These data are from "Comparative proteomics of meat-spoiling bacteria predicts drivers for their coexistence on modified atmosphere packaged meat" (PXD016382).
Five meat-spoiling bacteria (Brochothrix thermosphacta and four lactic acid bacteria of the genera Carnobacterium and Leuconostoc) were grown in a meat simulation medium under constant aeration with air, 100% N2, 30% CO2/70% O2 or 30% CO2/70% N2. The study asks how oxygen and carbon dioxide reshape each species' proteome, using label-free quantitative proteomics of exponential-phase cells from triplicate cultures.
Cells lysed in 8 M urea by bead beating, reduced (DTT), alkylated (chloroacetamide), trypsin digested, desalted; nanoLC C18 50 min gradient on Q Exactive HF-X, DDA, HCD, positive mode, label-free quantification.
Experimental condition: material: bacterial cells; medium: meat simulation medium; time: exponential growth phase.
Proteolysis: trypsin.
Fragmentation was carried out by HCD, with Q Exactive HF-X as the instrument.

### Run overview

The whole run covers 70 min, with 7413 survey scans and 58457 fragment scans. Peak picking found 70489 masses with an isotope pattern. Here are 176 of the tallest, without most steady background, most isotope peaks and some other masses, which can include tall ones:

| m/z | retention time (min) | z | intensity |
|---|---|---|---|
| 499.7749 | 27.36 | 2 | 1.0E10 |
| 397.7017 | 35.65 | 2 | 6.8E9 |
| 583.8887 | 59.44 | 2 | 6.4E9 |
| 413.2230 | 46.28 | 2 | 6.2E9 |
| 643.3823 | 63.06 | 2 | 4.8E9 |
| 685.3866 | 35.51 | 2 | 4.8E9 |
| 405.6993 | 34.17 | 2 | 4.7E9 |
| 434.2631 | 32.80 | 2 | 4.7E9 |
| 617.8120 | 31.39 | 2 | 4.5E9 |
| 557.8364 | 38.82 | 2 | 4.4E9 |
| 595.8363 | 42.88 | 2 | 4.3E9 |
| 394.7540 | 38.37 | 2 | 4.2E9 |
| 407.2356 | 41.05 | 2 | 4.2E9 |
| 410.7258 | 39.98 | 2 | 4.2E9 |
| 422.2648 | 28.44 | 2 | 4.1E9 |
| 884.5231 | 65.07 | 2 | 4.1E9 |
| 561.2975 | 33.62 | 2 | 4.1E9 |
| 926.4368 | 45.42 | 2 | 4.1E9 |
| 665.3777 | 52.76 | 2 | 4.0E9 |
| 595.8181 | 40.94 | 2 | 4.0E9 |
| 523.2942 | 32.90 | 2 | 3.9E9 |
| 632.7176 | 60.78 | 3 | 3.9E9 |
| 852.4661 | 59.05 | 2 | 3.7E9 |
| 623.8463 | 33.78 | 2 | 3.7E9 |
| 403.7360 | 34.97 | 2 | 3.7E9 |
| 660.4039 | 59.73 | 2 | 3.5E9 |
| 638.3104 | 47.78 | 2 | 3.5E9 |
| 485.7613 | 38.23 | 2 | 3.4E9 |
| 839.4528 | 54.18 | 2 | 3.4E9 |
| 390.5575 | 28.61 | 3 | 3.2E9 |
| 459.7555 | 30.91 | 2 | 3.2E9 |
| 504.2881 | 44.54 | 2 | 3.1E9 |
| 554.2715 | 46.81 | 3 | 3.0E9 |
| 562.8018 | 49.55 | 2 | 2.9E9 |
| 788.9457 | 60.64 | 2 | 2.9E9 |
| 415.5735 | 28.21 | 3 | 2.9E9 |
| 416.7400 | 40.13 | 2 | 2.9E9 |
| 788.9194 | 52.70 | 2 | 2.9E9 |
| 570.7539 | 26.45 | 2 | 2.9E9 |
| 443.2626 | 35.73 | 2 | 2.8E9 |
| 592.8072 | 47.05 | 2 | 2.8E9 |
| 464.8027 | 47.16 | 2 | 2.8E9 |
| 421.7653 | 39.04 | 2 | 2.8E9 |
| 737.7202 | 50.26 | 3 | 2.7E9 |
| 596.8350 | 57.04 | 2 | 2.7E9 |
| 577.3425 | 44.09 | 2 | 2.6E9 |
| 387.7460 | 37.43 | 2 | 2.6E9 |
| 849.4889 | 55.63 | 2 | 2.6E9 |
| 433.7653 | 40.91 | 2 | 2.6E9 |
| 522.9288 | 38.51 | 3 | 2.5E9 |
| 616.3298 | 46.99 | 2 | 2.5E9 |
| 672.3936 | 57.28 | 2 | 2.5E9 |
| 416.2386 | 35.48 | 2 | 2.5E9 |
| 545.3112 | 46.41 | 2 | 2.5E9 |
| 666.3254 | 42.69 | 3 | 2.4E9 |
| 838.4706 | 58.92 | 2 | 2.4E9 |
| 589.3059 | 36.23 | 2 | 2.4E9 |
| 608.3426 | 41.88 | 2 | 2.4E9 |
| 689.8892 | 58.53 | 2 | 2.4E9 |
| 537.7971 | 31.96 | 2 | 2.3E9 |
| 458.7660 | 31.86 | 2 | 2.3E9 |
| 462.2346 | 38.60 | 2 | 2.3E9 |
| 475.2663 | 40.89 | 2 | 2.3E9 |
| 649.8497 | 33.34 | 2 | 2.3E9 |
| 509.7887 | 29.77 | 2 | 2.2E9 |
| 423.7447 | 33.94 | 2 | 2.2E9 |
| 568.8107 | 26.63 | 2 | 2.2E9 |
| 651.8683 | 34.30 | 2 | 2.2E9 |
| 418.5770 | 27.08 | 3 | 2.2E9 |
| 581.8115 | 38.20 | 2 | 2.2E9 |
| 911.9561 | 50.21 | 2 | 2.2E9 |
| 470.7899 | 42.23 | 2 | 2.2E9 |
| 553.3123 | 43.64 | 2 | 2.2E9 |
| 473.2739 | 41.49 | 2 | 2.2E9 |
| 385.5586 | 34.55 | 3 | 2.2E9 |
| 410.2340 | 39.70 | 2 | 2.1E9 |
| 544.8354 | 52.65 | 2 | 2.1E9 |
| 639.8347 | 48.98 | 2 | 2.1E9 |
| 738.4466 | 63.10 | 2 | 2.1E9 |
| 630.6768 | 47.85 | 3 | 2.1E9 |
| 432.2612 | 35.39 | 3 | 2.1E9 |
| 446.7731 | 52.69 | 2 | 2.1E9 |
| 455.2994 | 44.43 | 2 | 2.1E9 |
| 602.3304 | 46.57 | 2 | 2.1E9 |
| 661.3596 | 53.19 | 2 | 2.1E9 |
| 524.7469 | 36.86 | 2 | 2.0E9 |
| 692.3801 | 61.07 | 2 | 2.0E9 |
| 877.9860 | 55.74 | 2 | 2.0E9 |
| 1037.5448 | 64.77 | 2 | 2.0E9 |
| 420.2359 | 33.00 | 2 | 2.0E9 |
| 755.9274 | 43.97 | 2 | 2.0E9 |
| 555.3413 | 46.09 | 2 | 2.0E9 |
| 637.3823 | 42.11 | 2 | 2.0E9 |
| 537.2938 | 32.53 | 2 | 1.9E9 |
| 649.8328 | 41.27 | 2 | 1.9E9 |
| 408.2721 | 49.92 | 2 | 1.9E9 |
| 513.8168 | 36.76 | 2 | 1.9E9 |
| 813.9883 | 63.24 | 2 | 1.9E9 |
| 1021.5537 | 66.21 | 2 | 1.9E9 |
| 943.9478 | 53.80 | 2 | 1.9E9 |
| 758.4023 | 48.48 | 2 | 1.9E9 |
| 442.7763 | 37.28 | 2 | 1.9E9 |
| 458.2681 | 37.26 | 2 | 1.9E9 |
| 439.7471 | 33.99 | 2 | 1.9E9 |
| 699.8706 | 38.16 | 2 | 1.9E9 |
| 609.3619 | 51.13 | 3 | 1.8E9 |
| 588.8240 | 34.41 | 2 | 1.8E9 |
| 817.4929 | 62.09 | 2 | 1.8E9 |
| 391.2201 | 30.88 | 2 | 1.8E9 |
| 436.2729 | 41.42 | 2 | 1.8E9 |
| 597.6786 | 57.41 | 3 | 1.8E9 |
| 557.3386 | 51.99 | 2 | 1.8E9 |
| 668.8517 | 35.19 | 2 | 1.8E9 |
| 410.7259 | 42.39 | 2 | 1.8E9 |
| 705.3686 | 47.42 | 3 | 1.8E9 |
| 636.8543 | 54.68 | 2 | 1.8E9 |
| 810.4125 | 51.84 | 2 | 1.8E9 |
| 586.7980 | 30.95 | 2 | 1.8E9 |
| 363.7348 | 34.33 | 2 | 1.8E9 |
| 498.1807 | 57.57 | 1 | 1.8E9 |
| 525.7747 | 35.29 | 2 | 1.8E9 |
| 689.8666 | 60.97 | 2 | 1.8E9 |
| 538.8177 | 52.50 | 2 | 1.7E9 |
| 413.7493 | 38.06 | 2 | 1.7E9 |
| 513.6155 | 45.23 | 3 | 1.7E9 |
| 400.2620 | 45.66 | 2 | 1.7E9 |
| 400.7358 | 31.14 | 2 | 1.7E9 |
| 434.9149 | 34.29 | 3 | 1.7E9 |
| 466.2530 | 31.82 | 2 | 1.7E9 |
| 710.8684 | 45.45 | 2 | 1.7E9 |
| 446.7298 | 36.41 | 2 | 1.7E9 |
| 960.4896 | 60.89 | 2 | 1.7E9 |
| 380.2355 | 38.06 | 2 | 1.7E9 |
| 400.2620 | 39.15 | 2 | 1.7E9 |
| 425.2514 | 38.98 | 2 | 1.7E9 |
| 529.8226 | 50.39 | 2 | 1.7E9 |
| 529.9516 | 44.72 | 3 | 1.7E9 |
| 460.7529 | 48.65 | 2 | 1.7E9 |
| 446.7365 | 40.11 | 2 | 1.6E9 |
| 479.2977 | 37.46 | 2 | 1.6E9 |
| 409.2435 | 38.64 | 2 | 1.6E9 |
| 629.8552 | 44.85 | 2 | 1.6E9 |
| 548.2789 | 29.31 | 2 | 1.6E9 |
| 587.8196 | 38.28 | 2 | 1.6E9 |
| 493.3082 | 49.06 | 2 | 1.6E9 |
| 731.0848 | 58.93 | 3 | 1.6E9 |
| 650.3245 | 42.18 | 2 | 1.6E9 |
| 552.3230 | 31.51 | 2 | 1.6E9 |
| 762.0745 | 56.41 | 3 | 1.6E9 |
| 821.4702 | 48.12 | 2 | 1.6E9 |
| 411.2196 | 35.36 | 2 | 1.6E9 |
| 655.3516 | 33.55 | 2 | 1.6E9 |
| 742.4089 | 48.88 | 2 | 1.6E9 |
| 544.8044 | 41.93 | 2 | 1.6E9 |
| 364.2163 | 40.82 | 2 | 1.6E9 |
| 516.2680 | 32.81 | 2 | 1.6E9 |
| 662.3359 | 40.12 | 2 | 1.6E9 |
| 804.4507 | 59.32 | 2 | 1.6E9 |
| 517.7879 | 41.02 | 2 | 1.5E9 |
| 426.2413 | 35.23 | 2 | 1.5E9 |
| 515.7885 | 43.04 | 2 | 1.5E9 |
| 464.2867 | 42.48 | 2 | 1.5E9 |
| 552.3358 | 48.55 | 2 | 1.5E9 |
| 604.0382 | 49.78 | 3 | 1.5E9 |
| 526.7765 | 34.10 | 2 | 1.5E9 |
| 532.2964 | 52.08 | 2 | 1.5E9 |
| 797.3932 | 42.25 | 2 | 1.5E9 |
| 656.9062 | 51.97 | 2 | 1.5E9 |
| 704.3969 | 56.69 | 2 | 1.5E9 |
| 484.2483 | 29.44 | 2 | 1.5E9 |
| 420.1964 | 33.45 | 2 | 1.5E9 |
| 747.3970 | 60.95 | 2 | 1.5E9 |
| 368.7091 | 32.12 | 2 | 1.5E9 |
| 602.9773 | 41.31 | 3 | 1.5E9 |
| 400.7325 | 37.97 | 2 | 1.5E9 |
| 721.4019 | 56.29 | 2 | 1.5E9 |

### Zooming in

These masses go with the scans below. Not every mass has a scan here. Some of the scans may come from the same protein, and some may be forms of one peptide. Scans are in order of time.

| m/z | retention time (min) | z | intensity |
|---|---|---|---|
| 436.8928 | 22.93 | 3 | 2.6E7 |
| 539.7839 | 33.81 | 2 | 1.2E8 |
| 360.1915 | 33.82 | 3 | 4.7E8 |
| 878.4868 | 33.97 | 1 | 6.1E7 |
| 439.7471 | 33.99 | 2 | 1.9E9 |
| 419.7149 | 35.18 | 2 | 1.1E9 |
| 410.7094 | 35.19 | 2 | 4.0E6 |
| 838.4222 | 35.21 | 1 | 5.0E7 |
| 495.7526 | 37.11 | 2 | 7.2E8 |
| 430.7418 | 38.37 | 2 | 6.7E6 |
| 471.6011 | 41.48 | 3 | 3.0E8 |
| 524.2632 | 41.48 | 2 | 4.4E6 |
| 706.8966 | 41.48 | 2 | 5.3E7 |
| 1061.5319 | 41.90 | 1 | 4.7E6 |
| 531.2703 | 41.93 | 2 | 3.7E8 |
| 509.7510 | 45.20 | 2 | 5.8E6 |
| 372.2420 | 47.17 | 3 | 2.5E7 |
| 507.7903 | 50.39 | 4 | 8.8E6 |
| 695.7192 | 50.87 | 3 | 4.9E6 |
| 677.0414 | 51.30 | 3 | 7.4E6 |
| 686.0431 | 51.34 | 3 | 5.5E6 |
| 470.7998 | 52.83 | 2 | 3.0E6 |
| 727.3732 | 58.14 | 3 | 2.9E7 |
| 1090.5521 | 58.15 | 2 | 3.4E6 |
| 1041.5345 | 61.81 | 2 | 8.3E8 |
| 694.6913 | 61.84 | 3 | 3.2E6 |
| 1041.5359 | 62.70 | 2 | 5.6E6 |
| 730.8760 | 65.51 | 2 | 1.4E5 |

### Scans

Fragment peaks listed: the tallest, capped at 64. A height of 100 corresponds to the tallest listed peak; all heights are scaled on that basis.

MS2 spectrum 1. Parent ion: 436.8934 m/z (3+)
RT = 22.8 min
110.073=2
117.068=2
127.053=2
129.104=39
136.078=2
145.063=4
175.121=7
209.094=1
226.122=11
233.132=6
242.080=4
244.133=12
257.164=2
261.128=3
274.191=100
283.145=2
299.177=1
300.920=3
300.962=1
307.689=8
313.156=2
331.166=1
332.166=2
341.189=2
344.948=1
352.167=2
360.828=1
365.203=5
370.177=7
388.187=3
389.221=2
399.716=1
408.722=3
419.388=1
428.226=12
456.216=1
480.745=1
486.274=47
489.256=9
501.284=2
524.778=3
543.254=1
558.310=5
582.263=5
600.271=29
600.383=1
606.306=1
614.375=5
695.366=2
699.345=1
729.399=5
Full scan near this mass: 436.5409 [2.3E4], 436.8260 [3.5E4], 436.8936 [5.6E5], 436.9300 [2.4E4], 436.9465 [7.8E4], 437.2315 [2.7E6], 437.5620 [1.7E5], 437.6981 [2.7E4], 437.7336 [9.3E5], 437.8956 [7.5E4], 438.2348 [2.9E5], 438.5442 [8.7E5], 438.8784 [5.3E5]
Peptide candidates:
1. PYAPGQHGPTQR, probability 90%
Protein: Small ribosomal subunit protein uS4 (rpsD, A0A1D2KMZ7)
Annotation:
y1 175.121
y4 501.284
y5 558.310
y6 695.366
y9²⁺ 489.256
y10²⁺ 524.778
y11²⁺ 606.306
b2 261.128
b3 332.166
y9-NH3²⁺ 480.745
a2 233.132
immonium H 110.073
immonium Y 136.078

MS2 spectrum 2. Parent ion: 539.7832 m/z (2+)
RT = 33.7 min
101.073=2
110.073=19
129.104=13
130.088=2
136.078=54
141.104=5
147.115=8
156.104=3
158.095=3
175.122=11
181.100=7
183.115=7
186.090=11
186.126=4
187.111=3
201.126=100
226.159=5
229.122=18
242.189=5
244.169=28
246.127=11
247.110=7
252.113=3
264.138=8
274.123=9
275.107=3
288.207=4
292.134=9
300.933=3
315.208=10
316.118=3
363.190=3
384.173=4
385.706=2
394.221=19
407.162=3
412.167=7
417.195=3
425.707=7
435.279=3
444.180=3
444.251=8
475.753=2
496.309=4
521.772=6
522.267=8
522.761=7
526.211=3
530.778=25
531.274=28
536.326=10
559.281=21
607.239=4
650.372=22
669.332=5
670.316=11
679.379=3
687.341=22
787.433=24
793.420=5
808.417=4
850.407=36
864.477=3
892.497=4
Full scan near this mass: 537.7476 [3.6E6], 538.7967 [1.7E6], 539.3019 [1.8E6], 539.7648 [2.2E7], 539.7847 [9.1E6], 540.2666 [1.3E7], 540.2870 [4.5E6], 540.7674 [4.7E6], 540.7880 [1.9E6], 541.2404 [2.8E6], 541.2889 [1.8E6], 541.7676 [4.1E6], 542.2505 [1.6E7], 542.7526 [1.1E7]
Peptide candidates:
1. QYHNTFLR, probability 99%
Protein: Small ribosomal subunit protein uS4 (rpsD, A0A1D2KMZ7)
Annotation:
y1 175.122
y2 288.207
y3 435.279
y4 536.326
y5 650.372
y6 787.433
y6²⁺ 394.221
y7²⁺ 475.753
b2 292.134
y1-NH3 158.095
y6-NH3²⁺ 385.706
b2-H2O 274.123
b2-NH3 275.107
b3-NH3 412.167
b4-NH3 526.211
a1 101.073
a2 264.138
p-H2O²⁺ 530.778
p-NH3²⁺ 531.274
immonium H 110.073
immonium Y 136.078
Likely interfering peptide: DLYQDEAPK, charge 2, m/z 539.76; its peaks: y1 147.115, b2 229.122, y2 244.169, y3 315.208, y4 444.251, y5 559.281, y6 687.341, y7 850.407

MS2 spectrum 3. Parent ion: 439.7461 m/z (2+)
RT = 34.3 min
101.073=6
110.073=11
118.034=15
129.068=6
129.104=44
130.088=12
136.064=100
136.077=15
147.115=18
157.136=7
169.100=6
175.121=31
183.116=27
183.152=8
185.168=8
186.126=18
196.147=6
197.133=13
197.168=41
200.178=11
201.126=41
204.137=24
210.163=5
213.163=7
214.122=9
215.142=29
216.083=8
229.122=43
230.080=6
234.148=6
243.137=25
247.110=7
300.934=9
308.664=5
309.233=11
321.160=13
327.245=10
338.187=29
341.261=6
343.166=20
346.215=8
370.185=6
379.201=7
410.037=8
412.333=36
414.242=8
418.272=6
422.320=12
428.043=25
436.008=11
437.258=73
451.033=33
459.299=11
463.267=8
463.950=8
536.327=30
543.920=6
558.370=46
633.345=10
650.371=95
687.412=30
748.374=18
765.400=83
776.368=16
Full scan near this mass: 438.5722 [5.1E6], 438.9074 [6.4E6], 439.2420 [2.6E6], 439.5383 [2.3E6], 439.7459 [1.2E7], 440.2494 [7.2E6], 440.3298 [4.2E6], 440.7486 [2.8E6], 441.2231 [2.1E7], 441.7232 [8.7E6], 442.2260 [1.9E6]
Peptide candidates:
1. LDNVVYR, probability 99%
Protein: Small ribosomal subunit protein uS4 (rpsD, A0A1D2KMZ7)
Annotation:
y1 175.121
y2 338.187
y3 437.258
y4 536.327
y5 650.371
y6 765.400
b2 229.122
b3 343.166
y2-NH3 321.160
y5-NH3 633.345
y6-NH3 748.374
a2 201.126
immonium Y 136.077

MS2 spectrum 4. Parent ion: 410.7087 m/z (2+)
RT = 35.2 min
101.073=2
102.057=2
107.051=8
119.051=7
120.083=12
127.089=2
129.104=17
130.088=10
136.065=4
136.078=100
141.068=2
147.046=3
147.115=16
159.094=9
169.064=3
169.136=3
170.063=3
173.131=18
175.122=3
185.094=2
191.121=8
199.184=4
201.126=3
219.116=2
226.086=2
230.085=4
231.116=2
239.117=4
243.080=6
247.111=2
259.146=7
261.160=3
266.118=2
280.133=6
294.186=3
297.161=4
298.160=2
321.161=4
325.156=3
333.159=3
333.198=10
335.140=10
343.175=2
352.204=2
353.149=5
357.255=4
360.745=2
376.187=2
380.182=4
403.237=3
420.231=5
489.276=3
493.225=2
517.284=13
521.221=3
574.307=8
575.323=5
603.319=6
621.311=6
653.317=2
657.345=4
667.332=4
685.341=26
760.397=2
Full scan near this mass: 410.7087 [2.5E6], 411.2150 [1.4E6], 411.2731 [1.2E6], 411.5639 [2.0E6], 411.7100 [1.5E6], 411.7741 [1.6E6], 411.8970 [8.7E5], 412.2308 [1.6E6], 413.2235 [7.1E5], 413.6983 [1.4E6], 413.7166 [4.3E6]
Peptide candidates:
1. YT(-h2o)GPSWK, probability 90%
Protein: Small ribosomal subunit protein uS4 (rpsD, A0A1D2KMZ7)
Annotation:
y1 147.115
y2 333.198
y3 420.231
y4 517.284
y4²⁺ 259.146
y5 574.307
y6 657.345
b2 247.111
y1-H2O 129.104
y1-NH3 130.088
a2 219.116
int(T(-h2o)G) 141.068
int(PS) 185.094
int(T(-h2o)GPS) 325.156
immonium Y 136.078
immonium W 159.094

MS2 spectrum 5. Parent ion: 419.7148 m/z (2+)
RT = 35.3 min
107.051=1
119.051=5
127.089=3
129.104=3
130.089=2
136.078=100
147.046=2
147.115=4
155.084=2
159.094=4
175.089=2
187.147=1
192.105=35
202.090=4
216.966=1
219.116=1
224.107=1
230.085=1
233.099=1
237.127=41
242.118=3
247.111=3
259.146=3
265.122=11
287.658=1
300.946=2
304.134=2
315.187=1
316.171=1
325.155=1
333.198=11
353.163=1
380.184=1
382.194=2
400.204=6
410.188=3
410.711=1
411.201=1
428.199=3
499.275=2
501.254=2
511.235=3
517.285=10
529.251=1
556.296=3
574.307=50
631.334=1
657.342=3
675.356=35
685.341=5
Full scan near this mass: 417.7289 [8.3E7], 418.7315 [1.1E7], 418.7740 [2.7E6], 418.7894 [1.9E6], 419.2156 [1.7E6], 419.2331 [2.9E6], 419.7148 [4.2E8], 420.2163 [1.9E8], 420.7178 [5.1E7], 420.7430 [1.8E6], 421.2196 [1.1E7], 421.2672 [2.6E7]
Against scan 4, the neutral mass is about 18.01 Da heavier. Recurring here: that scan's y1, y2, y4, y4²⁺ and y5. Moved by the same mass: scan 4's b2 to 265.122, y6 to 675.356.
Peptide candidates:
1. YTGPSWK, probability 99%
Protein: Small ribosomal subunit protein uS4 (rpsD, A0A1D2KMZ7)
Annotation:
y1 147.115
y2 333.198
y4 517.285
y4²⁺ 259.146
y5 574.307
y5²⁺ 287.658
y6 675.356
b2 265.122
y1-H2O 129.104
y1-NH3 130.089
y2-H2O 315.187
y2-NH3 316.171
y4-H2O 499.275
y5-H2O 556.296
y6-H2O 657.342
b2-H2O 247.111
b3-H2O 304.134
a2 237.127
p-H2O²⁺ 410.711
p-NH3²⁺ 411.201
int(GP-CO) 127.089
int(GP) 155.084
int(GPS-H2O) 224.107
int(GPS) 242.118
int(GPSW) 428.199
immonium Y 136.078
immonium W 159.094

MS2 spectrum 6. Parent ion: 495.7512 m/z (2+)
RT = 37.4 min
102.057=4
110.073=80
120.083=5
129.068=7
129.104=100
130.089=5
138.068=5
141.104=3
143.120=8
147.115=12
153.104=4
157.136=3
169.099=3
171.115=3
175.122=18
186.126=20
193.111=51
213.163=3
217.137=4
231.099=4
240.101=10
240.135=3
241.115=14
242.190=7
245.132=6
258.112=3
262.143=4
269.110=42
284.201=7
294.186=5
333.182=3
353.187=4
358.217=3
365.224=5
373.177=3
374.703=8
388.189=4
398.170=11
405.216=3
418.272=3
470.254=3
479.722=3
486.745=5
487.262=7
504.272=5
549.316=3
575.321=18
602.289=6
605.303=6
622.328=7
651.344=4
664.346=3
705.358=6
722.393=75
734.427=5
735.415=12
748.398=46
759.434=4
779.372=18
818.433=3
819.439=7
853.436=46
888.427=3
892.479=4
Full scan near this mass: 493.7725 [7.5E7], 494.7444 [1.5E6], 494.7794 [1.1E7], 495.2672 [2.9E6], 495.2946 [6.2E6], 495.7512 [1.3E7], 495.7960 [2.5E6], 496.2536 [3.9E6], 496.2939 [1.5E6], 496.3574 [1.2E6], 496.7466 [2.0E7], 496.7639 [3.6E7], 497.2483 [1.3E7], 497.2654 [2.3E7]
Peptide candidates:
1. HMFGITER, probability 99%
Protein: Small ribosomal subunit protein uS4 (rpsD, A0A1D2KMZ7)
Annotation:
y1 175.122
y3 405.216
y5 575.321
y6 722.393
y7 853.436
b2 269.110
y3-NH3 388.189
y6-NH3²⁺ 353.187
b3-H2O 398.170
a2 241.115
p-H2O²⁺ 486.745
int(GI-CO) 143.120
int(GI) 171.115
int(TE) 231.099
immonium E 102.057
immonium H 110.073
immonium F 120.083
Likely interfering peptide: NVDDMTGLK, charge 2, m/z 496.75; its peaks: y1 147.115, y4 418.272, y5 549.316, y6 664.346, y7 779.372

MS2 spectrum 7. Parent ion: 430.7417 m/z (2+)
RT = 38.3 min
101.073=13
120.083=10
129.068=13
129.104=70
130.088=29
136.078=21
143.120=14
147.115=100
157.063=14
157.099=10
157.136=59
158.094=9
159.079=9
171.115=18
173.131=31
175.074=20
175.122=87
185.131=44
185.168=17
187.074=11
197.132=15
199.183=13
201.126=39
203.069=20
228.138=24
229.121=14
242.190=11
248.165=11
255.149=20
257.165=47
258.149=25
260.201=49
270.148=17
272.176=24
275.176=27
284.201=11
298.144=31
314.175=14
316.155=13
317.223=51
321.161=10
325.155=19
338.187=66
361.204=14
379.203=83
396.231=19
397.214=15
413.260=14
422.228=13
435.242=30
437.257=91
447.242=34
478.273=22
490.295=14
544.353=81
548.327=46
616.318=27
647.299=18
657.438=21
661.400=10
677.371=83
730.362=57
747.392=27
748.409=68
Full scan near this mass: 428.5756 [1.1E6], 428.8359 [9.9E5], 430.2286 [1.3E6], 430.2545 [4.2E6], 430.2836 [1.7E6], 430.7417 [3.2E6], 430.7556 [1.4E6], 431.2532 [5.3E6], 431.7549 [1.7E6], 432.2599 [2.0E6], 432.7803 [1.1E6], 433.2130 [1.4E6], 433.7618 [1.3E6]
Relative to scan 3, the neutral mass is about 18.01 Da lighter. Recurring here: that scan's y1, y2 and y3. Moved by the same mass: scan 3's b3 to 325.155, y6 to 747.392.
Peptide candidates:
1. LD(-h2o)NVVYR, probability 60%
Protein: Small ribosomal subunit protein uS4 (rpsD, A0A1D2KMZ7), if the peptide is right
Annotation:
y1 175.122
y2 338.187
y3 437.257
y6 747.392
b3 325.155
y1-NH3 158.094
y2-NH3 321.161
y6-NH3 730.362
p-NH3²⁺ 422.228
immonium Y 136.078

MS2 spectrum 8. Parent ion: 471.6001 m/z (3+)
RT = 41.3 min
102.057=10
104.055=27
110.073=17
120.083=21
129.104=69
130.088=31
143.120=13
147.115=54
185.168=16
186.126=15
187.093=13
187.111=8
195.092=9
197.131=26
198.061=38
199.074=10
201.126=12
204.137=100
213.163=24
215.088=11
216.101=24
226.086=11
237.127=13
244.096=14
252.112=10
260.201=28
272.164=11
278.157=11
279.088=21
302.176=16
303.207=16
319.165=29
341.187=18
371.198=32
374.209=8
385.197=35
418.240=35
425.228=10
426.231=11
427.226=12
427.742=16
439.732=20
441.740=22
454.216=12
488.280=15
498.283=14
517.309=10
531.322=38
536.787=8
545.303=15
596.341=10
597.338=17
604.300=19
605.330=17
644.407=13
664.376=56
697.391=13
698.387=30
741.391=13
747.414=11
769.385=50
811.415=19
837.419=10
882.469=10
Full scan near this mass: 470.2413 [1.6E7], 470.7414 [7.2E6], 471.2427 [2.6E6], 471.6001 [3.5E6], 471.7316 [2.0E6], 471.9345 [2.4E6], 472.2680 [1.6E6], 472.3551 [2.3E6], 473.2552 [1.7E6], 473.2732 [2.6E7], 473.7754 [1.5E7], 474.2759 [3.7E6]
Peptide candidates:
1. (pyro)-QLVNHGHILVDGK, probability 99%
Protein: Small ribosomal subunit protein uS4 (rpsD, A0A1D2KMZ7)
Annotation:
y1 147.115
y2 204.137
y3 319.165
y4 418.240
y5 531.322
y6 644.407
y9²⁺ 488.280
y10²⁺ 545.303
b7 769.385
b7²⁺ 385.197
b8 882.469
b8²⁺ 441.740
b9²⁺ 498.283
b11²⁺ 605.330
y1-H2O 129.104
y1-NH3 130.088
y2-H2O 186.126
y2-NH3 187.111
y10-NH3²⁺ 536.787
a2 197.131
a7 741.391
immonium H 110.073

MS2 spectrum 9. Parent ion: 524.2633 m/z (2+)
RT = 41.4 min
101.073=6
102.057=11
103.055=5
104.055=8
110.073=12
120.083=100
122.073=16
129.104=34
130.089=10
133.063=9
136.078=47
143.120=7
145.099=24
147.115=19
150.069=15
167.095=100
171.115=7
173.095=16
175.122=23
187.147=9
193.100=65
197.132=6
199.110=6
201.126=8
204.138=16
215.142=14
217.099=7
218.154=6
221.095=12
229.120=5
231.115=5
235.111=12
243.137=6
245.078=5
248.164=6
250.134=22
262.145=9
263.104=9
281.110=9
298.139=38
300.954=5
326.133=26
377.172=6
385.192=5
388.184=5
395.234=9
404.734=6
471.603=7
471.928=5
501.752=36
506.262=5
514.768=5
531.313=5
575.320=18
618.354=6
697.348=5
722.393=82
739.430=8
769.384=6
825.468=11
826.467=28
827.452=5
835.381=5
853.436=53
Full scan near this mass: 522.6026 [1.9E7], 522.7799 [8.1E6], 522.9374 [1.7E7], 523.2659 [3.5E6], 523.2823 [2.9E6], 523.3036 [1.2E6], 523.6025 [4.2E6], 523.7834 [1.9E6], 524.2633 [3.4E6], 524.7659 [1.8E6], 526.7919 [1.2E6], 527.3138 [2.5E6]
Relative to scan 6, this peptide measures about 57.02 Da heavier. Shared peaks include that scan's y1, y5, y6 and y7. Shifted by that mass: that scan's b2 to 326.133.
Peptide candidates:
1. (cam)-HMFGITER, probability 85%
Protein: Small ribosomal subunit protein uS4 (rpsD, A0A1D2KMZ7)
Annotation:
y1 175.122
y5 575.320
y6 722.393
y7 853.436
b2 326.133
y3-NH3 388.184
a1 167.095
a2 298.139
int(GI-CO) 143.120
int(GI) 171.115
int(IT-CO) 187.147
int(IT-H2O) 197.132
int(IT) 215.142
immonium E 102.057
immonium M 104.055
immonium H 110.073
immonium F 120.083

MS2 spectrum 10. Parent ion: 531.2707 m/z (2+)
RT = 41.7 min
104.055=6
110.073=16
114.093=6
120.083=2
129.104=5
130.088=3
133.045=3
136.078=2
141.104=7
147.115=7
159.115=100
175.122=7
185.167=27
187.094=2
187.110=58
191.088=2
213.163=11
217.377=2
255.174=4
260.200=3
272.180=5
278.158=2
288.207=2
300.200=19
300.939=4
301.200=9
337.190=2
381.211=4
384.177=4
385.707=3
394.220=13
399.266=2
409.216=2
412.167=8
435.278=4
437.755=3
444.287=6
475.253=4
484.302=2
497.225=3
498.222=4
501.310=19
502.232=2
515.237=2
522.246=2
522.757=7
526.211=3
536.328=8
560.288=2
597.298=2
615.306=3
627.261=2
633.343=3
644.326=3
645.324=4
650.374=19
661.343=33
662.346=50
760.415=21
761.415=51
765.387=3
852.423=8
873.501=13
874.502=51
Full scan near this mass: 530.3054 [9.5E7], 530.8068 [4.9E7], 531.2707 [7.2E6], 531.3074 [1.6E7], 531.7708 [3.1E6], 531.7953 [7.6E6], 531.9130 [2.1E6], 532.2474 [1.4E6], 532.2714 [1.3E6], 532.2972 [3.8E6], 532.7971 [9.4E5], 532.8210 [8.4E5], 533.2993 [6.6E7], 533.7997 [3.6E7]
Compared with scan 2, the neutral mass is about 17.02 Da lighter. The peaks in common include scan 2's y1, y2, y3, y4, y5 and y6²⁺.
Peptide candidates:
1. (pyro)-QYHNTFLR, probability 90%
Protein: Small ribosomal subunit protein uS4 (rpsD, A0A1D2KMZ7)
Annotation:
y1 175.122
y2 288.207
y3 435.278
y4 536.328
y5 650.374
y6²⁺ 394.220
b3 412.167
b4 526.211
b5 627.261
y5-NH3 633.343
y6-NH3²⁺ 385.707
a3 384.177
p-NH3²⁺ 522.757
immonium H 110.073
immonium F 120.083
immonium Y 136.078
Likely interfering peptide: SVIVC(cam)GPSLK, charge 2, m/z 530.30; its peaks: y1 147.115, b2 187.110, y2 260.200, b4 399.266, y4 444.287, y5 501.310, y6 661.343, y7 760.415, y8 873.501

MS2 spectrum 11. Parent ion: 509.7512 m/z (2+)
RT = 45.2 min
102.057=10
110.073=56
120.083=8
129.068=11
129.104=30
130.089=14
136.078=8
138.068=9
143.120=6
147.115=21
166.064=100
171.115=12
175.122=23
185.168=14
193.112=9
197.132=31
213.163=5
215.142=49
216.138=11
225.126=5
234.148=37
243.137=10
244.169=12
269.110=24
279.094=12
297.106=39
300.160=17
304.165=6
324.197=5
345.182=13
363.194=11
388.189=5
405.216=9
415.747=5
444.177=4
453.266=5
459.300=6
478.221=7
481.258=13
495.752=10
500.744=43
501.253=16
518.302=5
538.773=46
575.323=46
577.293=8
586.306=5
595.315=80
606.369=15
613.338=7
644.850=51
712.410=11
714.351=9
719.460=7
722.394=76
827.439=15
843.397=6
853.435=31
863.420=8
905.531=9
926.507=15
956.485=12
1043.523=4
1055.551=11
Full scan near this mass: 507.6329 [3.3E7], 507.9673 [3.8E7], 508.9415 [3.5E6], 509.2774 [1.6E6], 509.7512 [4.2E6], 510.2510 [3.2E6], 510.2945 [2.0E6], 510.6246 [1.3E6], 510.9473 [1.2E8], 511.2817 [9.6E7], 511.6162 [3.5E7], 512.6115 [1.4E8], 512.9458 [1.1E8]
Compared with scan 6, this peptide measures about 28.00 Da heavier. The peaks in common include scan 6's y1, y3, y5, y6 and y7. Shifted by that mass: that scan's b2 to 297.106.
Peptide candidates:
1. (fo)-HMFGITER, probability 90%
Protein: Small ribosomal subunit protein uS4 (rpsD, A0A1D2KMZ7)
Annotation:
y1 175.122
y2 304.165
y3 405.216
y4 518.302
y5 575.323
y6 722.394
y7 853.435
b1 166.064
b2 297.106
b3 444.177
y3-NH3 388.189
b2-H2O 279.094
a1 138.068
a2 269.110
p-H2O²⁺ 500.744
int(GI-CO) 143.120
int(GI) 171.115
int(IT-H2O) 197.132
int(IT) 215.142
immonium E 102.057
immonium H 110.073
immonium F 120.083

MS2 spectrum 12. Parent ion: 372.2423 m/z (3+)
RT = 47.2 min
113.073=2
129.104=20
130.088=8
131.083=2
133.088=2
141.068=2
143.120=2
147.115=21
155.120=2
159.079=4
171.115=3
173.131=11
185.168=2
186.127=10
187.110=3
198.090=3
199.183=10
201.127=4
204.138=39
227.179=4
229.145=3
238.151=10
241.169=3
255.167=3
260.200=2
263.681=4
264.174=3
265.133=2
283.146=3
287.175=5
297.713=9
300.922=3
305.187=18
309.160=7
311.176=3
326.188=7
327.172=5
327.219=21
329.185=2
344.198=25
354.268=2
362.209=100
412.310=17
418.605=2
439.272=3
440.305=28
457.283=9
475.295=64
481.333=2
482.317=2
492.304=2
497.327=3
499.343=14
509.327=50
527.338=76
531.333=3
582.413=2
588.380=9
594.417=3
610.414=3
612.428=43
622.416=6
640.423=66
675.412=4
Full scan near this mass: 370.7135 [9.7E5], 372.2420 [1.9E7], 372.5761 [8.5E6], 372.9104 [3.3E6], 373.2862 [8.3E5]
Peptide candidates:
1. RLGLSLLGTGK, probability 60%
2. RLGISLLGTGK, probability 35%
Protein: Small ribosomal subunit protein uS4 (rpsD, A0A1D2KMZ7)
Annotation under the best match:
y1 147.115
y2 204.138
y3 305.187
y4 362.209
y5 475.295
y5²⁺ 238.151
y6 588.380
y7 675.412
b3 327.219
b4 440.305
b5 527.338
b5²⁺ 264.174
b6 640.423
y1-H2O 129.104
y1-NH3 130.088
y2-H2O 186.127
y2-NH3 187.110
y3-H2O 287.175
y4-H2O 344.198
y5-H2O 457.283
y5-H2O²⁺ 229.145
b5-H2O 509.327
b5-H2O²⁺ 255.167
b6-H2O 622.416
a4 412.310
a5 499.343
a6 612.428
int(GT-CO) 131.083
int(GT-H2O) 141.068
int(LG-CO) 143.120
int(GT) 159.079
int(LG) 171.115
int(LS-CO) 173.131
int(LL-CO) 199.183
int(LS) 201.127
int(LL) 227.179
int(LGTG) 329.185

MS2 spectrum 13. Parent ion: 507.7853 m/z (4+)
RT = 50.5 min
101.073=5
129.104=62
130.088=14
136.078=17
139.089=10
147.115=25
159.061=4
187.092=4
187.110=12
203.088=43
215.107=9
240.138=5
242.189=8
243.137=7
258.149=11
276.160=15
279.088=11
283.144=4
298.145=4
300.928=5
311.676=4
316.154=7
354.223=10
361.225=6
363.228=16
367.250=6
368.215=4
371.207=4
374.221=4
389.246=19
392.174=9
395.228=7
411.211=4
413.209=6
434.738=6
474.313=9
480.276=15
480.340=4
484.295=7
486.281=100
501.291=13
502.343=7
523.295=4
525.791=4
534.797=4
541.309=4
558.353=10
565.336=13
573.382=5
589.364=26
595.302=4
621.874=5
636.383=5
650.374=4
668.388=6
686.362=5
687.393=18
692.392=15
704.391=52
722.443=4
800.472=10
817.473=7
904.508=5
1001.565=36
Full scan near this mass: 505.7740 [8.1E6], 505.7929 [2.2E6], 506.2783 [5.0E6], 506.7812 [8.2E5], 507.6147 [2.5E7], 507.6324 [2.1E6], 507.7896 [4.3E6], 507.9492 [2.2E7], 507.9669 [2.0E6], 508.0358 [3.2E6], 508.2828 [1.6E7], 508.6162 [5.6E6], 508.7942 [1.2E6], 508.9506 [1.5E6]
Peptide candidates:
1. RVDIPSYQVDPGQVISVR, probability 90%
Protein: Small ribosomal subunit protein uS4 (rpsD, A0A1D2KMZ7)
Annotation:
y3 361.225
y4 474.313
y5 573.382
b3 371.207
b4 484.295
b6 668.388
b6-H2O 650.374
immonium Q 101.073
immonium Y 136.078
Likely interfering peptide: MM(ox)IKPSIDSLLEK, charge 3, m/z 507.61; its peaks: y1 147.115, y2 276.160, b2 279.088, y3 389.246, b3 392.174, y5 589.364, y6 704.391, y8 904.508, y9 1001.565

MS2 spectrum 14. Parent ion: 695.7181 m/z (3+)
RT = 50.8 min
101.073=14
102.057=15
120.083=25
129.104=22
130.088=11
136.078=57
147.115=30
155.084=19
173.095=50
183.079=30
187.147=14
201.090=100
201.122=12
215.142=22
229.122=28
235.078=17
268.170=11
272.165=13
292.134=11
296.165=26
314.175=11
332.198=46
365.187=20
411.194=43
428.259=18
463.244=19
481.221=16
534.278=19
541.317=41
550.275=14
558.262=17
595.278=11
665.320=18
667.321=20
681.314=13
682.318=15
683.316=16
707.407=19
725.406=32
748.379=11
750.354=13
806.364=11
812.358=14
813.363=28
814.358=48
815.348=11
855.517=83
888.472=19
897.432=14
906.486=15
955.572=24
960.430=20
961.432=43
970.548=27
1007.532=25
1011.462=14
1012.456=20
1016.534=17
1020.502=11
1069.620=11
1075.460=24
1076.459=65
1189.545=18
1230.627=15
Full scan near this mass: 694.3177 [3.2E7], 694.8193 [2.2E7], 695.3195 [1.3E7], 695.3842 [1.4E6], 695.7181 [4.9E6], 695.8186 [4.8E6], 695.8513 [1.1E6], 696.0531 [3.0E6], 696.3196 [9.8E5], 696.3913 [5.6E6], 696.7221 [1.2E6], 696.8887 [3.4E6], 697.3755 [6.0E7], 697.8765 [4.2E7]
Peptide candidates: no confident match

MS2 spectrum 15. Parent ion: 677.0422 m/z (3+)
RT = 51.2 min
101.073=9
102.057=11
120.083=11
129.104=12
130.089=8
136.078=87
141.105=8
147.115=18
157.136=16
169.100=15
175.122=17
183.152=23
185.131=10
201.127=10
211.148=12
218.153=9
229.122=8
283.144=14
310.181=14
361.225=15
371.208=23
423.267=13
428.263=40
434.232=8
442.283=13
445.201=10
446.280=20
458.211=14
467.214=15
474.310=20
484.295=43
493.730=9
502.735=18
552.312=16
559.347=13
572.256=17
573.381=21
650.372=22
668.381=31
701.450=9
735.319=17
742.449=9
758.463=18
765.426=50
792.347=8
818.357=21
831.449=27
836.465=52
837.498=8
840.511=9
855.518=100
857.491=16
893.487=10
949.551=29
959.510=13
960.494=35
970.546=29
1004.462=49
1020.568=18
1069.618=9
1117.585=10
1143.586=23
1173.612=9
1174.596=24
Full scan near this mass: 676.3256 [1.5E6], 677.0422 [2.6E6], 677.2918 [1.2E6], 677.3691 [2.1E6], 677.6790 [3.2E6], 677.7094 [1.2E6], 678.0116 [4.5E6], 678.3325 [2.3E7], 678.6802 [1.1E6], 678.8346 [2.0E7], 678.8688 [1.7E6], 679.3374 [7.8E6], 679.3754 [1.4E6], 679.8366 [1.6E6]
Peptide candidates:
1. RVDIPSYQVDPGQVISVR picked at isotope +1, probability 65%
2. RVDIPSYQ(deam)VDPGQVISVR, probability 25%
Protein: Small ribosomal subunit protein uS4 (rpsD, A0A1D2KMZ7)
Annotation under the best match:
y1 175.122
y3 361.225
y4 474.310
y5 573.381
y7 758.463
y8 855.518
y8²⁺ 428.263
y9 970.546
y10 1069.618
b3 371.208
b4 484.295
b6 668.381
b7 831.449
b8 959.510
b10 1173.612
b2-NH3²⁺ 120.083
b6-H2O 650.372
int(IP-CO) 183.152
int(IS) 201.127
int(IP) 211.148
int(DI) 229.122
int(PGQ) 283.144
immonium Q 101.073
immonium Y 136.078

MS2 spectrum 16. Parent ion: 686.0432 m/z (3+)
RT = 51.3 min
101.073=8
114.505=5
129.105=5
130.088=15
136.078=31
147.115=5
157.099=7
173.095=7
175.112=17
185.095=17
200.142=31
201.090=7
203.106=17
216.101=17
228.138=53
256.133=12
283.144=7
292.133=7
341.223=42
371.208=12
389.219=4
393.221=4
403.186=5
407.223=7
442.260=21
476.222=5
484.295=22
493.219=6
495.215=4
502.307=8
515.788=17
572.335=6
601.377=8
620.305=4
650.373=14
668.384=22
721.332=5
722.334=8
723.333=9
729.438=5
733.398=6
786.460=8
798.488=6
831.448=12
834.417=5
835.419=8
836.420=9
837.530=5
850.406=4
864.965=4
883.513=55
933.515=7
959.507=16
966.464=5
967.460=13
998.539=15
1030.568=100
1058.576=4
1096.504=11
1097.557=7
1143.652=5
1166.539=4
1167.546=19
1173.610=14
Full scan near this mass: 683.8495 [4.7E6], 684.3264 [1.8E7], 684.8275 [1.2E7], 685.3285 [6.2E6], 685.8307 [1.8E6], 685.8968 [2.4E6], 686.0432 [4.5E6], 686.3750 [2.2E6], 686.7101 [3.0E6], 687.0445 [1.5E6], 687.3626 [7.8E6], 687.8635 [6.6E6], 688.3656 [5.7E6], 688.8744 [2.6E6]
Against scan 13, the neutral mass is about 28.00 Da heavier. Shared peaks include that scan's b3, b4 and b6. Shifted by that mass: scan 13's y3 to 389.219, y4 to 502.307, y5 to 601.377.
Peptide candidates:
1. RVDIPSYQVDPGQVIS(fo)VR, probability 85%
Protein: Small ribosomal subunit protein uS4 (rpsD, A0A1D2KMZ7)
Annotation:
y3 389.219
y4 502.307
y5 601.377
y6 729.438
y7 786.460
y8 883.513
y8²⁺ 442.260
y9 998.539
b3 371.208
b4 484.295
b6 668.384
b7 831.448
b8 959.507
b9 1058.576
b10 1173.610
b6-H2O 650.373
b7-H2O²⁺ 407.223
int(PGQ) 283.144
int(QVI) 341.223
int(PSYQ) 476.222
immonium Q 101.073
immonium Y 136.078

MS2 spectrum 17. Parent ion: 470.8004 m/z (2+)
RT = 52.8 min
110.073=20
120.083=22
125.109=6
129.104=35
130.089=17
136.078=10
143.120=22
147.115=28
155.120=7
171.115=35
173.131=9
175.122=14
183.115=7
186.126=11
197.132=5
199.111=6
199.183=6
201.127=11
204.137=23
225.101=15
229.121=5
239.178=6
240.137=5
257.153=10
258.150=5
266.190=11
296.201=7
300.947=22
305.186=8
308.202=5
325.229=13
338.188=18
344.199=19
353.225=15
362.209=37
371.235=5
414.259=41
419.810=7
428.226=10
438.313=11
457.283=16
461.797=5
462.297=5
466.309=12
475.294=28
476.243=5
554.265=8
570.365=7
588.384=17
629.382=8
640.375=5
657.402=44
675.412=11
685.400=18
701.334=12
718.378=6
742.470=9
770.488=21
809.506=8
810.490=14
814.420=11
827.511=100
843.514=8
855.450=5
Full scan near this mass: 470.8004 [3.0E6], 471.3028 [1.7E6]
Peptide candidates: unknown

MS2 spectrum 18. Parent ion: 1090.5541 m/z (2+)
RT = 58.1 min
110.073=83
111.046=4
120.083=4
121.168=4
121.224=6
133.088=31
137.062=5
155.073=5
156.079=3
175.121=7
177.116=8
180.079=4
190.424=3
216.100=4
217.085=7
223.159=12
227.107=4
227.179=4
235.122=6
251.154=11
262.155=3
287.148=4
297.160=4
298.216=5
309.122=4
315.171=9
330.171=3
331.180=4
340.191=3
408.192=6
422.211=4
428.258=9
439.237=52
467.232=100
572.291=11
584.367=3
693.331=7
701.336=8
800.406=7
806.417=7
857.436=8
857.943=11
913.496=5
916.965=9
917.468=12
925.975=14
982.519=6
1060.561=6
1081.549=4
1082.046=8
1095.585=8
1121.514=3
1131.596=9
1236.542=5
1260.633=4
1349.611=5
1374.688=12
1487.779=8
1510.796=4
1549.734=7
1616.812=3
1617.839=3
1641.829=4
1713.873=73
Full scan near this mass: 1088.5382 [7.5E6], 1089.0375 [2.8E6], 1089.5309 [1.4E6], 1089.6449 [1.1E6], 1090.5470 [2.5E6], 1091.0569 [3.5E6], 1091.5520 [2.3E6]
Peptide candidates:
1. SELHPEINEAFIVEFYSR, probability 99%
Protein: Small ribosomal subunit protein uS4 (rpsD, A0A1D2KMZ7)
Annotation:
y1 175.121
y2 262.155
y4 572.291
y5 701.336
y6 800.406
y7 913.496
y8 1060.561
y9 1131.596
y10 1260.633
y11 1374.688
y12 1487.779
y13 1616.812
y14 1713.873
y14²⁺ 857.436
y15²⁺ 925.975
y16²⁺ 982.519
b2 217.085
b3 330.171
b4 467.232
b6 693.331
b7 806.417
y3-NH3 408.192
y15-H2O²⁺ 916.965
a4 439.237
p-H2O²⁺ 1081.549
p-NH3²⁺ 1082.046
int(LH-CO) 223.159
int(PE) 227.107
int(HP) 235.122
int(LH) 251.154
int(PEI) 340.191
immonium H 110.073
immonium F 120.083
y14²⁺ 13C 857.943
y15-H2O²⁺ 13C 917.468

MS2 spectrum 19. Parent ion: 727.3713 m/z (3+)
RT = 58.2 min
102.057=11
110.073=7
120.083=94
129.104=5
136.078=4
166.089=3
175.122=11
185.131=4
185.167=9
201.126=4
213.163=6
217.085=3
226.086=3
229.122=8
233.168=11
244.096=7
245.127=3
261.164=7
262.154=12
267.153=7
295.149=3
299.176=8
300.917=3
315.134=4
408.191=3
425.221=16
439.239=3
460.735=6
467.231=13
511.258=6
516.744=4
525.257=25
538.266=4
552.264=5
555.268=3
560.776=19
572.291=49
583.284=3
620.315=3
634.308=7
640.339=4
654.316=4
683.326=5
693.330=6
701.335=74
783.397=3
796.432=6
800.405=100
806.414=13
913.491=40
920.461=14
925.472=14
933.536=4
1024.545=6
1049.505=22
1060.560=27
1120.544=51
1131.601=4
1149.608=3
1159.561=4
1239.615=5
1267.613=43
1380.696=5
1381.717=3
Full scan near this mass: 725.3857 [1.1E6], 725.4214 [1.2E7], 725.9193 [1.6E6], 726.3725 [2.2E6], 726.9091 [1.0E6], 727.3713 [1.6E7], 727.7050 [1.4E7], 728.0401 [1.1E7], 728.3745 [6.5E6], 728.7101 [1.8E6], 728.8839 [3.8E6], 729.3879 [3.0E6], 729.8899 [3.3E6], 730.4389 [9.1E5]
Same neutral mass as scan 18, at another charge and at about the same time. Shared peaks include scan 18's y1, y2, y4, y5, y6, y7, y8 and y9.
Peptide candidates:
1. SELHPEINEAFIVEFYSR, probability 99%
Protein: Small ribosomal subunit protein uS4 (rpsD, A0A1D2KMZ7)
Annotation:
y1 175.122
y2 262.154
y3 425.221
y4 572.291
y5 701.335
y6 800.405
y7 913.491
y8 1060.560
y9 1131.601
b2 217.085
b4 467.231
b6 693.330
b7 806.414
b8 920.461
b8²⁺ 460.735
b9 1049.505
b9²⁺ 525.257
b10 1120.544
b10²⁺ 560.776
b11 1267.613
b11²⁺ 634.308
b12 1380.696
y2-NH3 245.127
y3-NH3 408.191
y4-NH3 555.268
y5-H2O 683.326
b9-NH3²⁺ 516.744
b10-NH3²⁺ 552.264
a4 439.239
a11 1239.615
int(IV-CO) 185.167
int(VE-CO) 201.126
int(IV) 213.163
int(NE-H2O) 226.086
int(VE) 229.122
int(FI-CO) 233.168
int(NE) 244.096
int(FI) 261.164
int(NEA) 315.134
int(PEINE) 583.284
int(PEINEA) 654.316
immonium E 102.057
immonium H 110.073
immonium F 120.083
immonium Y 136.078

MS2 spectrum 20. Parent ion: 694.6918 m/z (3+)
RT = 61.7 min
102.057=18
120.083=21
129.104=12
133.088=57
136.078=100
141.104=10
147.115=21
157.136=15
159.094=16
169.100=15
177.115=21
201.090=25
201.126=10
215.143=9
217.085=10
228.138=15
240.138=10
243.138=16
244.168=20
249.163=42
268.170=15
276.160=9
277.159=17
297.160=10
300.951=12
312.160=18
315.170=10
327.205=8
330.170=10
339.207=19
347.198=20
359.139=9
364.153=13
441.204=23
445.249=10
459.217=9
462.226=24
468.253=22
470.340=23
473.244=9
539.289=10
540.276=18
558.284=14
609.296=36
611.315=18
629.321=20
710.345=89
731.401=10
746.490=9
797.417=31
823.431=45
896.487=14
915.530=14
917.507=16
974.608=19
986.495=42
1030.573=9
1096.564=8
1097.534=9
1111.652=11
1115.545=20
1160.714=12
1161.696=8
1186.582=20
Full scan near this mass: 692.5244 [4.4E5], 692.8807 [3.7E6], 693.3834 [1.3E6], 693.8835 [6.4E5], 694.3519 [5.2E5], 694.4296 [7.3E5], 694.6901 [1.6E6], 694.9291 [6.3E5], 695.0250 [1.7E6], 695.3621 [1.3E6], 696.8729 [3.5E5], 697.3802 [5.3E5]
Peptide candidates:
1. ESLEVAPAVAEYLTFDAEK, probability 99%
Protein: Small ribosomal subunit protein uS4 (rpsD, A0A1D2KMZ7)
Annotation:
y1 147.115
y2 276.160
y3 347.198
y4 462.226
y5 609.296
y6 710.345
y7 823.431
y8 986.495
y9 1115.545
y10 1186.582
b2 217.085
b3 330.170
b4 459.217
b5 558.284
b6 629.321
b8 797.417
b9 896.487
b11 1096.564
y1-H2O 129.104
y9-H2O 1097.534
b3-H2O 312.160
b4-H2O 441.204
b5-H2O 540.276
b6-H2O 611.315
a1 102.057
int(AP-CO) 141.104
int(AP) 169.100
int(AE) 201.090
int(SL) 201.126
int(LT) 215.143
int(APA) 240.138
int(LE) 243.138
int(YL-CO) 249.163
int(VAP) 268.170
int(YL) 277.159
int(VAPA) 339.207
int(AEY) 364.153
int(PAVAE) 468.253
immonium F 120.083
immonium Y 136.078
Likely interfering peptide: INSVDLYLPILK, charge 2, m/z 694.43; its peaks: b2 228.138, b3 315.170, y4 470.340, y6 746.490, y8 974.608, y10 1160.714

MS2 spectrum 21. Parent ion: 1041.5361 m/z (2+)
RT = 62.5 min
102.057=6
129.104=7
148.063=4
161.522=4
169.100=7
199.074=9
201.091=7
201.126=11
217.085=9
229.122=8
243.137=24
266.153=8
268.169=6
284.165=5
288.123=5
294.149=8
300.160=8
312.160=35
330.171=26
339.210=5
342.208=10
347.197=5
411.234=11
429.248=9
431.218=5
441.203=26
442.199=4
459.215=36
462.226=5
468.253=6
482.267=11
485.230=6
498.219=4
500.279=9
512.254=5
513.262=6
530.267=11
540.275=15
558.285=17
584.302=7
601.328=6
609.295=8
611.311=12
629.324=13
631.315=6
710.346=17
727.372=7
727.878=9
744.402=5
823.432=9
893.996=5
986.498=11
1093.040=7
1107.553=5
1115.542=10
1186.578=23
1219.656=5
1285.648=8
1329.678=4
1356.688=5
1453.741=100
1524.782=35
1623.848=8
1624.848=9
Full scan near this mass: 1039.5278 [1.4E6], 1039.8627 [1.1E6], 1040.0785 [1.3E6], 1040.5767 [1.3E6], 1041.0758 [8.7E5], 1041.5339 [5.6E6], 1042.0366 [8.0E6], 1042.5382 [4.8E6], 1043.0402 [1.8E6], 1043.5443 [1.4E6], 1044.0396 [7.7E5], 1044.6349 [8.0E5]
The same neutral mass as scan 20, at another charge. The peaks in common include that scan's y3, y4, y5, y6, y7, y8, y9 and y10.
Peptide candidates:
1. ESLEVAPAVAEYLTFDAEK, probability 99%
Protein: Small ribosomal subunit protein uS4 (rpsD, A0A1D2KMZ7)
Annotation:
y3 347.197
y4 462.226
y5 609.295
y6 710.346
y7 823.432
y8 986.498
y9 1115.542
y10 1186.578
y11 1285.648
y12 1356.688
y13 1453.741
y13²⁺ 727.372
y14 1524.782
y15 1623.848
b2 217.085
b3 330.171
b4 459.215
b5 558.285
b6 629.324
y1-H2O 129.104
b2-H2O 199.074
b3-H2O 312.160
b4-H2O 441.203
b5-H2O 540.275
b6-H2O 611.311
a1 102.057
a4 431.218
a6 601.328
int(AP) 169.100
int(AE) 201.091
int(SL) 201.126
int(EV) 229.122
int(LE) 243.137
int(VAP) 268.169
int(EVA) 300.160
int(VAPA) 339.210
int(LEV) 342.208
int(PAVAE) 468.253
int(PAVAEY) 631.315
y13²⁺ 13C 727.878
y15 13C 1624.848

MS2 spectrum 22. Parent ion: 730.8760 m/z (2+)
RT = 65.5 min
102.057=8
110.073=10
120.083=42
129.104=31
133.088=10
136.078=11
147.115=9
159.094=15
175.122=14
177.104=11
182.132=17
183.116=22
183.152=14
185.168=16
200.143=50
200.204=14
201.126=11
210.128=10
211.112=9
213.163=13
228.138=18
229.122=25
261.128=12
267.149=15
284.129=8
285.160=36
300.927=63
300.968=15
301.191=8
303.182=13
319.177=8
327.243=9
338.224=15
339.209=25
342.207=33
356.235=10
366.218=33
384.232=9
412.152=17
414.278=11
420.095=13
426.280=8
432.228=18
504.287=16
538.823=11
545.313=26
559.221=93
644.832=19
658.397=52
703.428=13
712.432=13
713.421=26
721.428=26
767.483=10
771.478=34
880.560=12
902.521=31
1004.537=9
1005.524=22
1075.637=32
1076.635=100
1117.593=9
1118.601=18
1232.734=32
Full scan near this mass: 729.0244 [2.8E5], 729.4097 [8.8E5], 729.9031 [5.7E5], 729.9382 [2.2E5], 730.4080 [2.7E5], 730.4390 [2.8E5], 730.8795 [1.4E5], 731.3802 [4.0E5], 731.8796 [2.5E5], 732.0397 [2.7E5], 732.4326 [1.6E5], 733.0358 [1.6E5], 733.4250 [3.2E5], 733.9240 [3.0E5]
Peptide candidates:
1. (pyro)-QGENFMILLEQR, probability 99%
Protein: Small ribosomal subunit protein uS4 (rpsD, A0A1D2KMZ7)
Annotation:
y1 175.122
y2 303.182
y3 432.228
y4 545.313
y5 658.397
y6 771.478
y7 902.521
b4 412.152
b5 559.221
immonium E 102.057
immonium F 120.083

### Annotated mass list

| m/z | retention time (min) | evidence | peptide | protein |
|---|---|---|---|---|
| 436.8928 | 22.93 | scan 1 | PYAPGQHGPTQR | rpsD |
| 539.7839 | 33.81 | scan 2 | QYHNTFLR | rpsD |
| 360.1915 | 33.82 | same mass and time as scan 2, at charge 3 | QYHNTFLR | rpsD |
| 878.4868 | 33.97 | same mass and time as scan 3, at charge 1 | LDNVVYR | rpsD |
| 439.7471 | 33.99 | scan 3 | LDNVVYR | rpsD |
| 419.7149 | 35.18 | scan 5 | YTGPSWK | rpsD |
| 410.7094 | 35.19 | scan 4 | YT(-h2o)GPSWK | rpsD |
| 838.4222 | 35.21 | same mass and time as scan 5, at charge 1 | YTGPSWK | rpsD |
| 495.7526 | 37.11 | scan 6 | HMFGITER | rpsD |
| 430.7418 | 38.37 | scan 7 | LD(-h2o)NVVYR (uncertain) | rpsD, if the peptide is right |
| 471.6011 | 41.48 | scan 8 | (pyro)-QLVNHGHILVDGK | rpsD |
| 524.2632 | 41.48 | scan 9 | (cam)-HMFGITER | rpsD |
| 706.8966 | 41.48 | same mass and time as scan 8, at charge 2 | (pyro)-QLVNHGHILVDGK | rpsD |
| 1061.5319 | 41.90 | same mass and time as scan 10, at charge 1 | (pyro)-QYHNTFLR | rpsD |
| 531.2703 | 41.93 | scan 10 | (pyro)-QYHNTFLR | rpsD |
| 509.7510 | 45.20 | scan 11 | (fo)-HMFGITER | rpsD |
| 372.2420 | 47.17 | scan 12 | RLGLSLLGTGK (I or L uncertain) | rpsD |
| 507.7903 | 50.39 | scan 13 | RVDIPSYQVDPGQVISVR | rpsD |
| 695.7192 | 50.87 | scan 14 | not assigned | - |
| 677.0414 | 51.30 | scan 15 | RVDIPSYQVDPGQVISVR picked at isotope +1 (uncertain) | rpsD |
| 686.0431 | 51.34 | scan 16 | RVDIPSYQVDPGQVIS(fo)VR | rpsD |
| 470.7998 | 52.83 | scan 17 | not assigned | - |
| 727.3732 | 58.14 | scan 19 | SELHPEINEAFIVEFYSR | rpsD |
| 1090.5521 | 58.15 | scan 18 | SELHPEINEAFIVEFYSR | rpsD |
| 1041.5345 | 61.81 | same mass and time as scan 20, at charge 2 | ESLEVAPAVAEYLTFDAEK | rpsD |
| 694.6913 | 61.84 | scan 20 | ESLEVAPAVAEYLTFDAEK | rpsD |
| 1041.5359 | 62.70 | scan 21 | ESLEVAPAVAEYLTFDAEK | rpsD |
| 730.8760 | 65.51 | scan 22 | (pyro)-QGENFMILLEQR | rpsD |

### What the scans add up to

- Scans 1, 2, 3, 4, 5, 6, 8, 9, 10, 11, 12, 13, 15, 16, 18, 19, 20, 21 and 22: 11 peptides of Small ribosomal subunit protein uS4 (rpsD, A0A1D2KMZ7). These scans cover residues 4-10, 14-24, 30-41, 59-74, 82-100, 112-142, 153-171 and 183-200 of its 200 residues. Scan 7 may belong here too.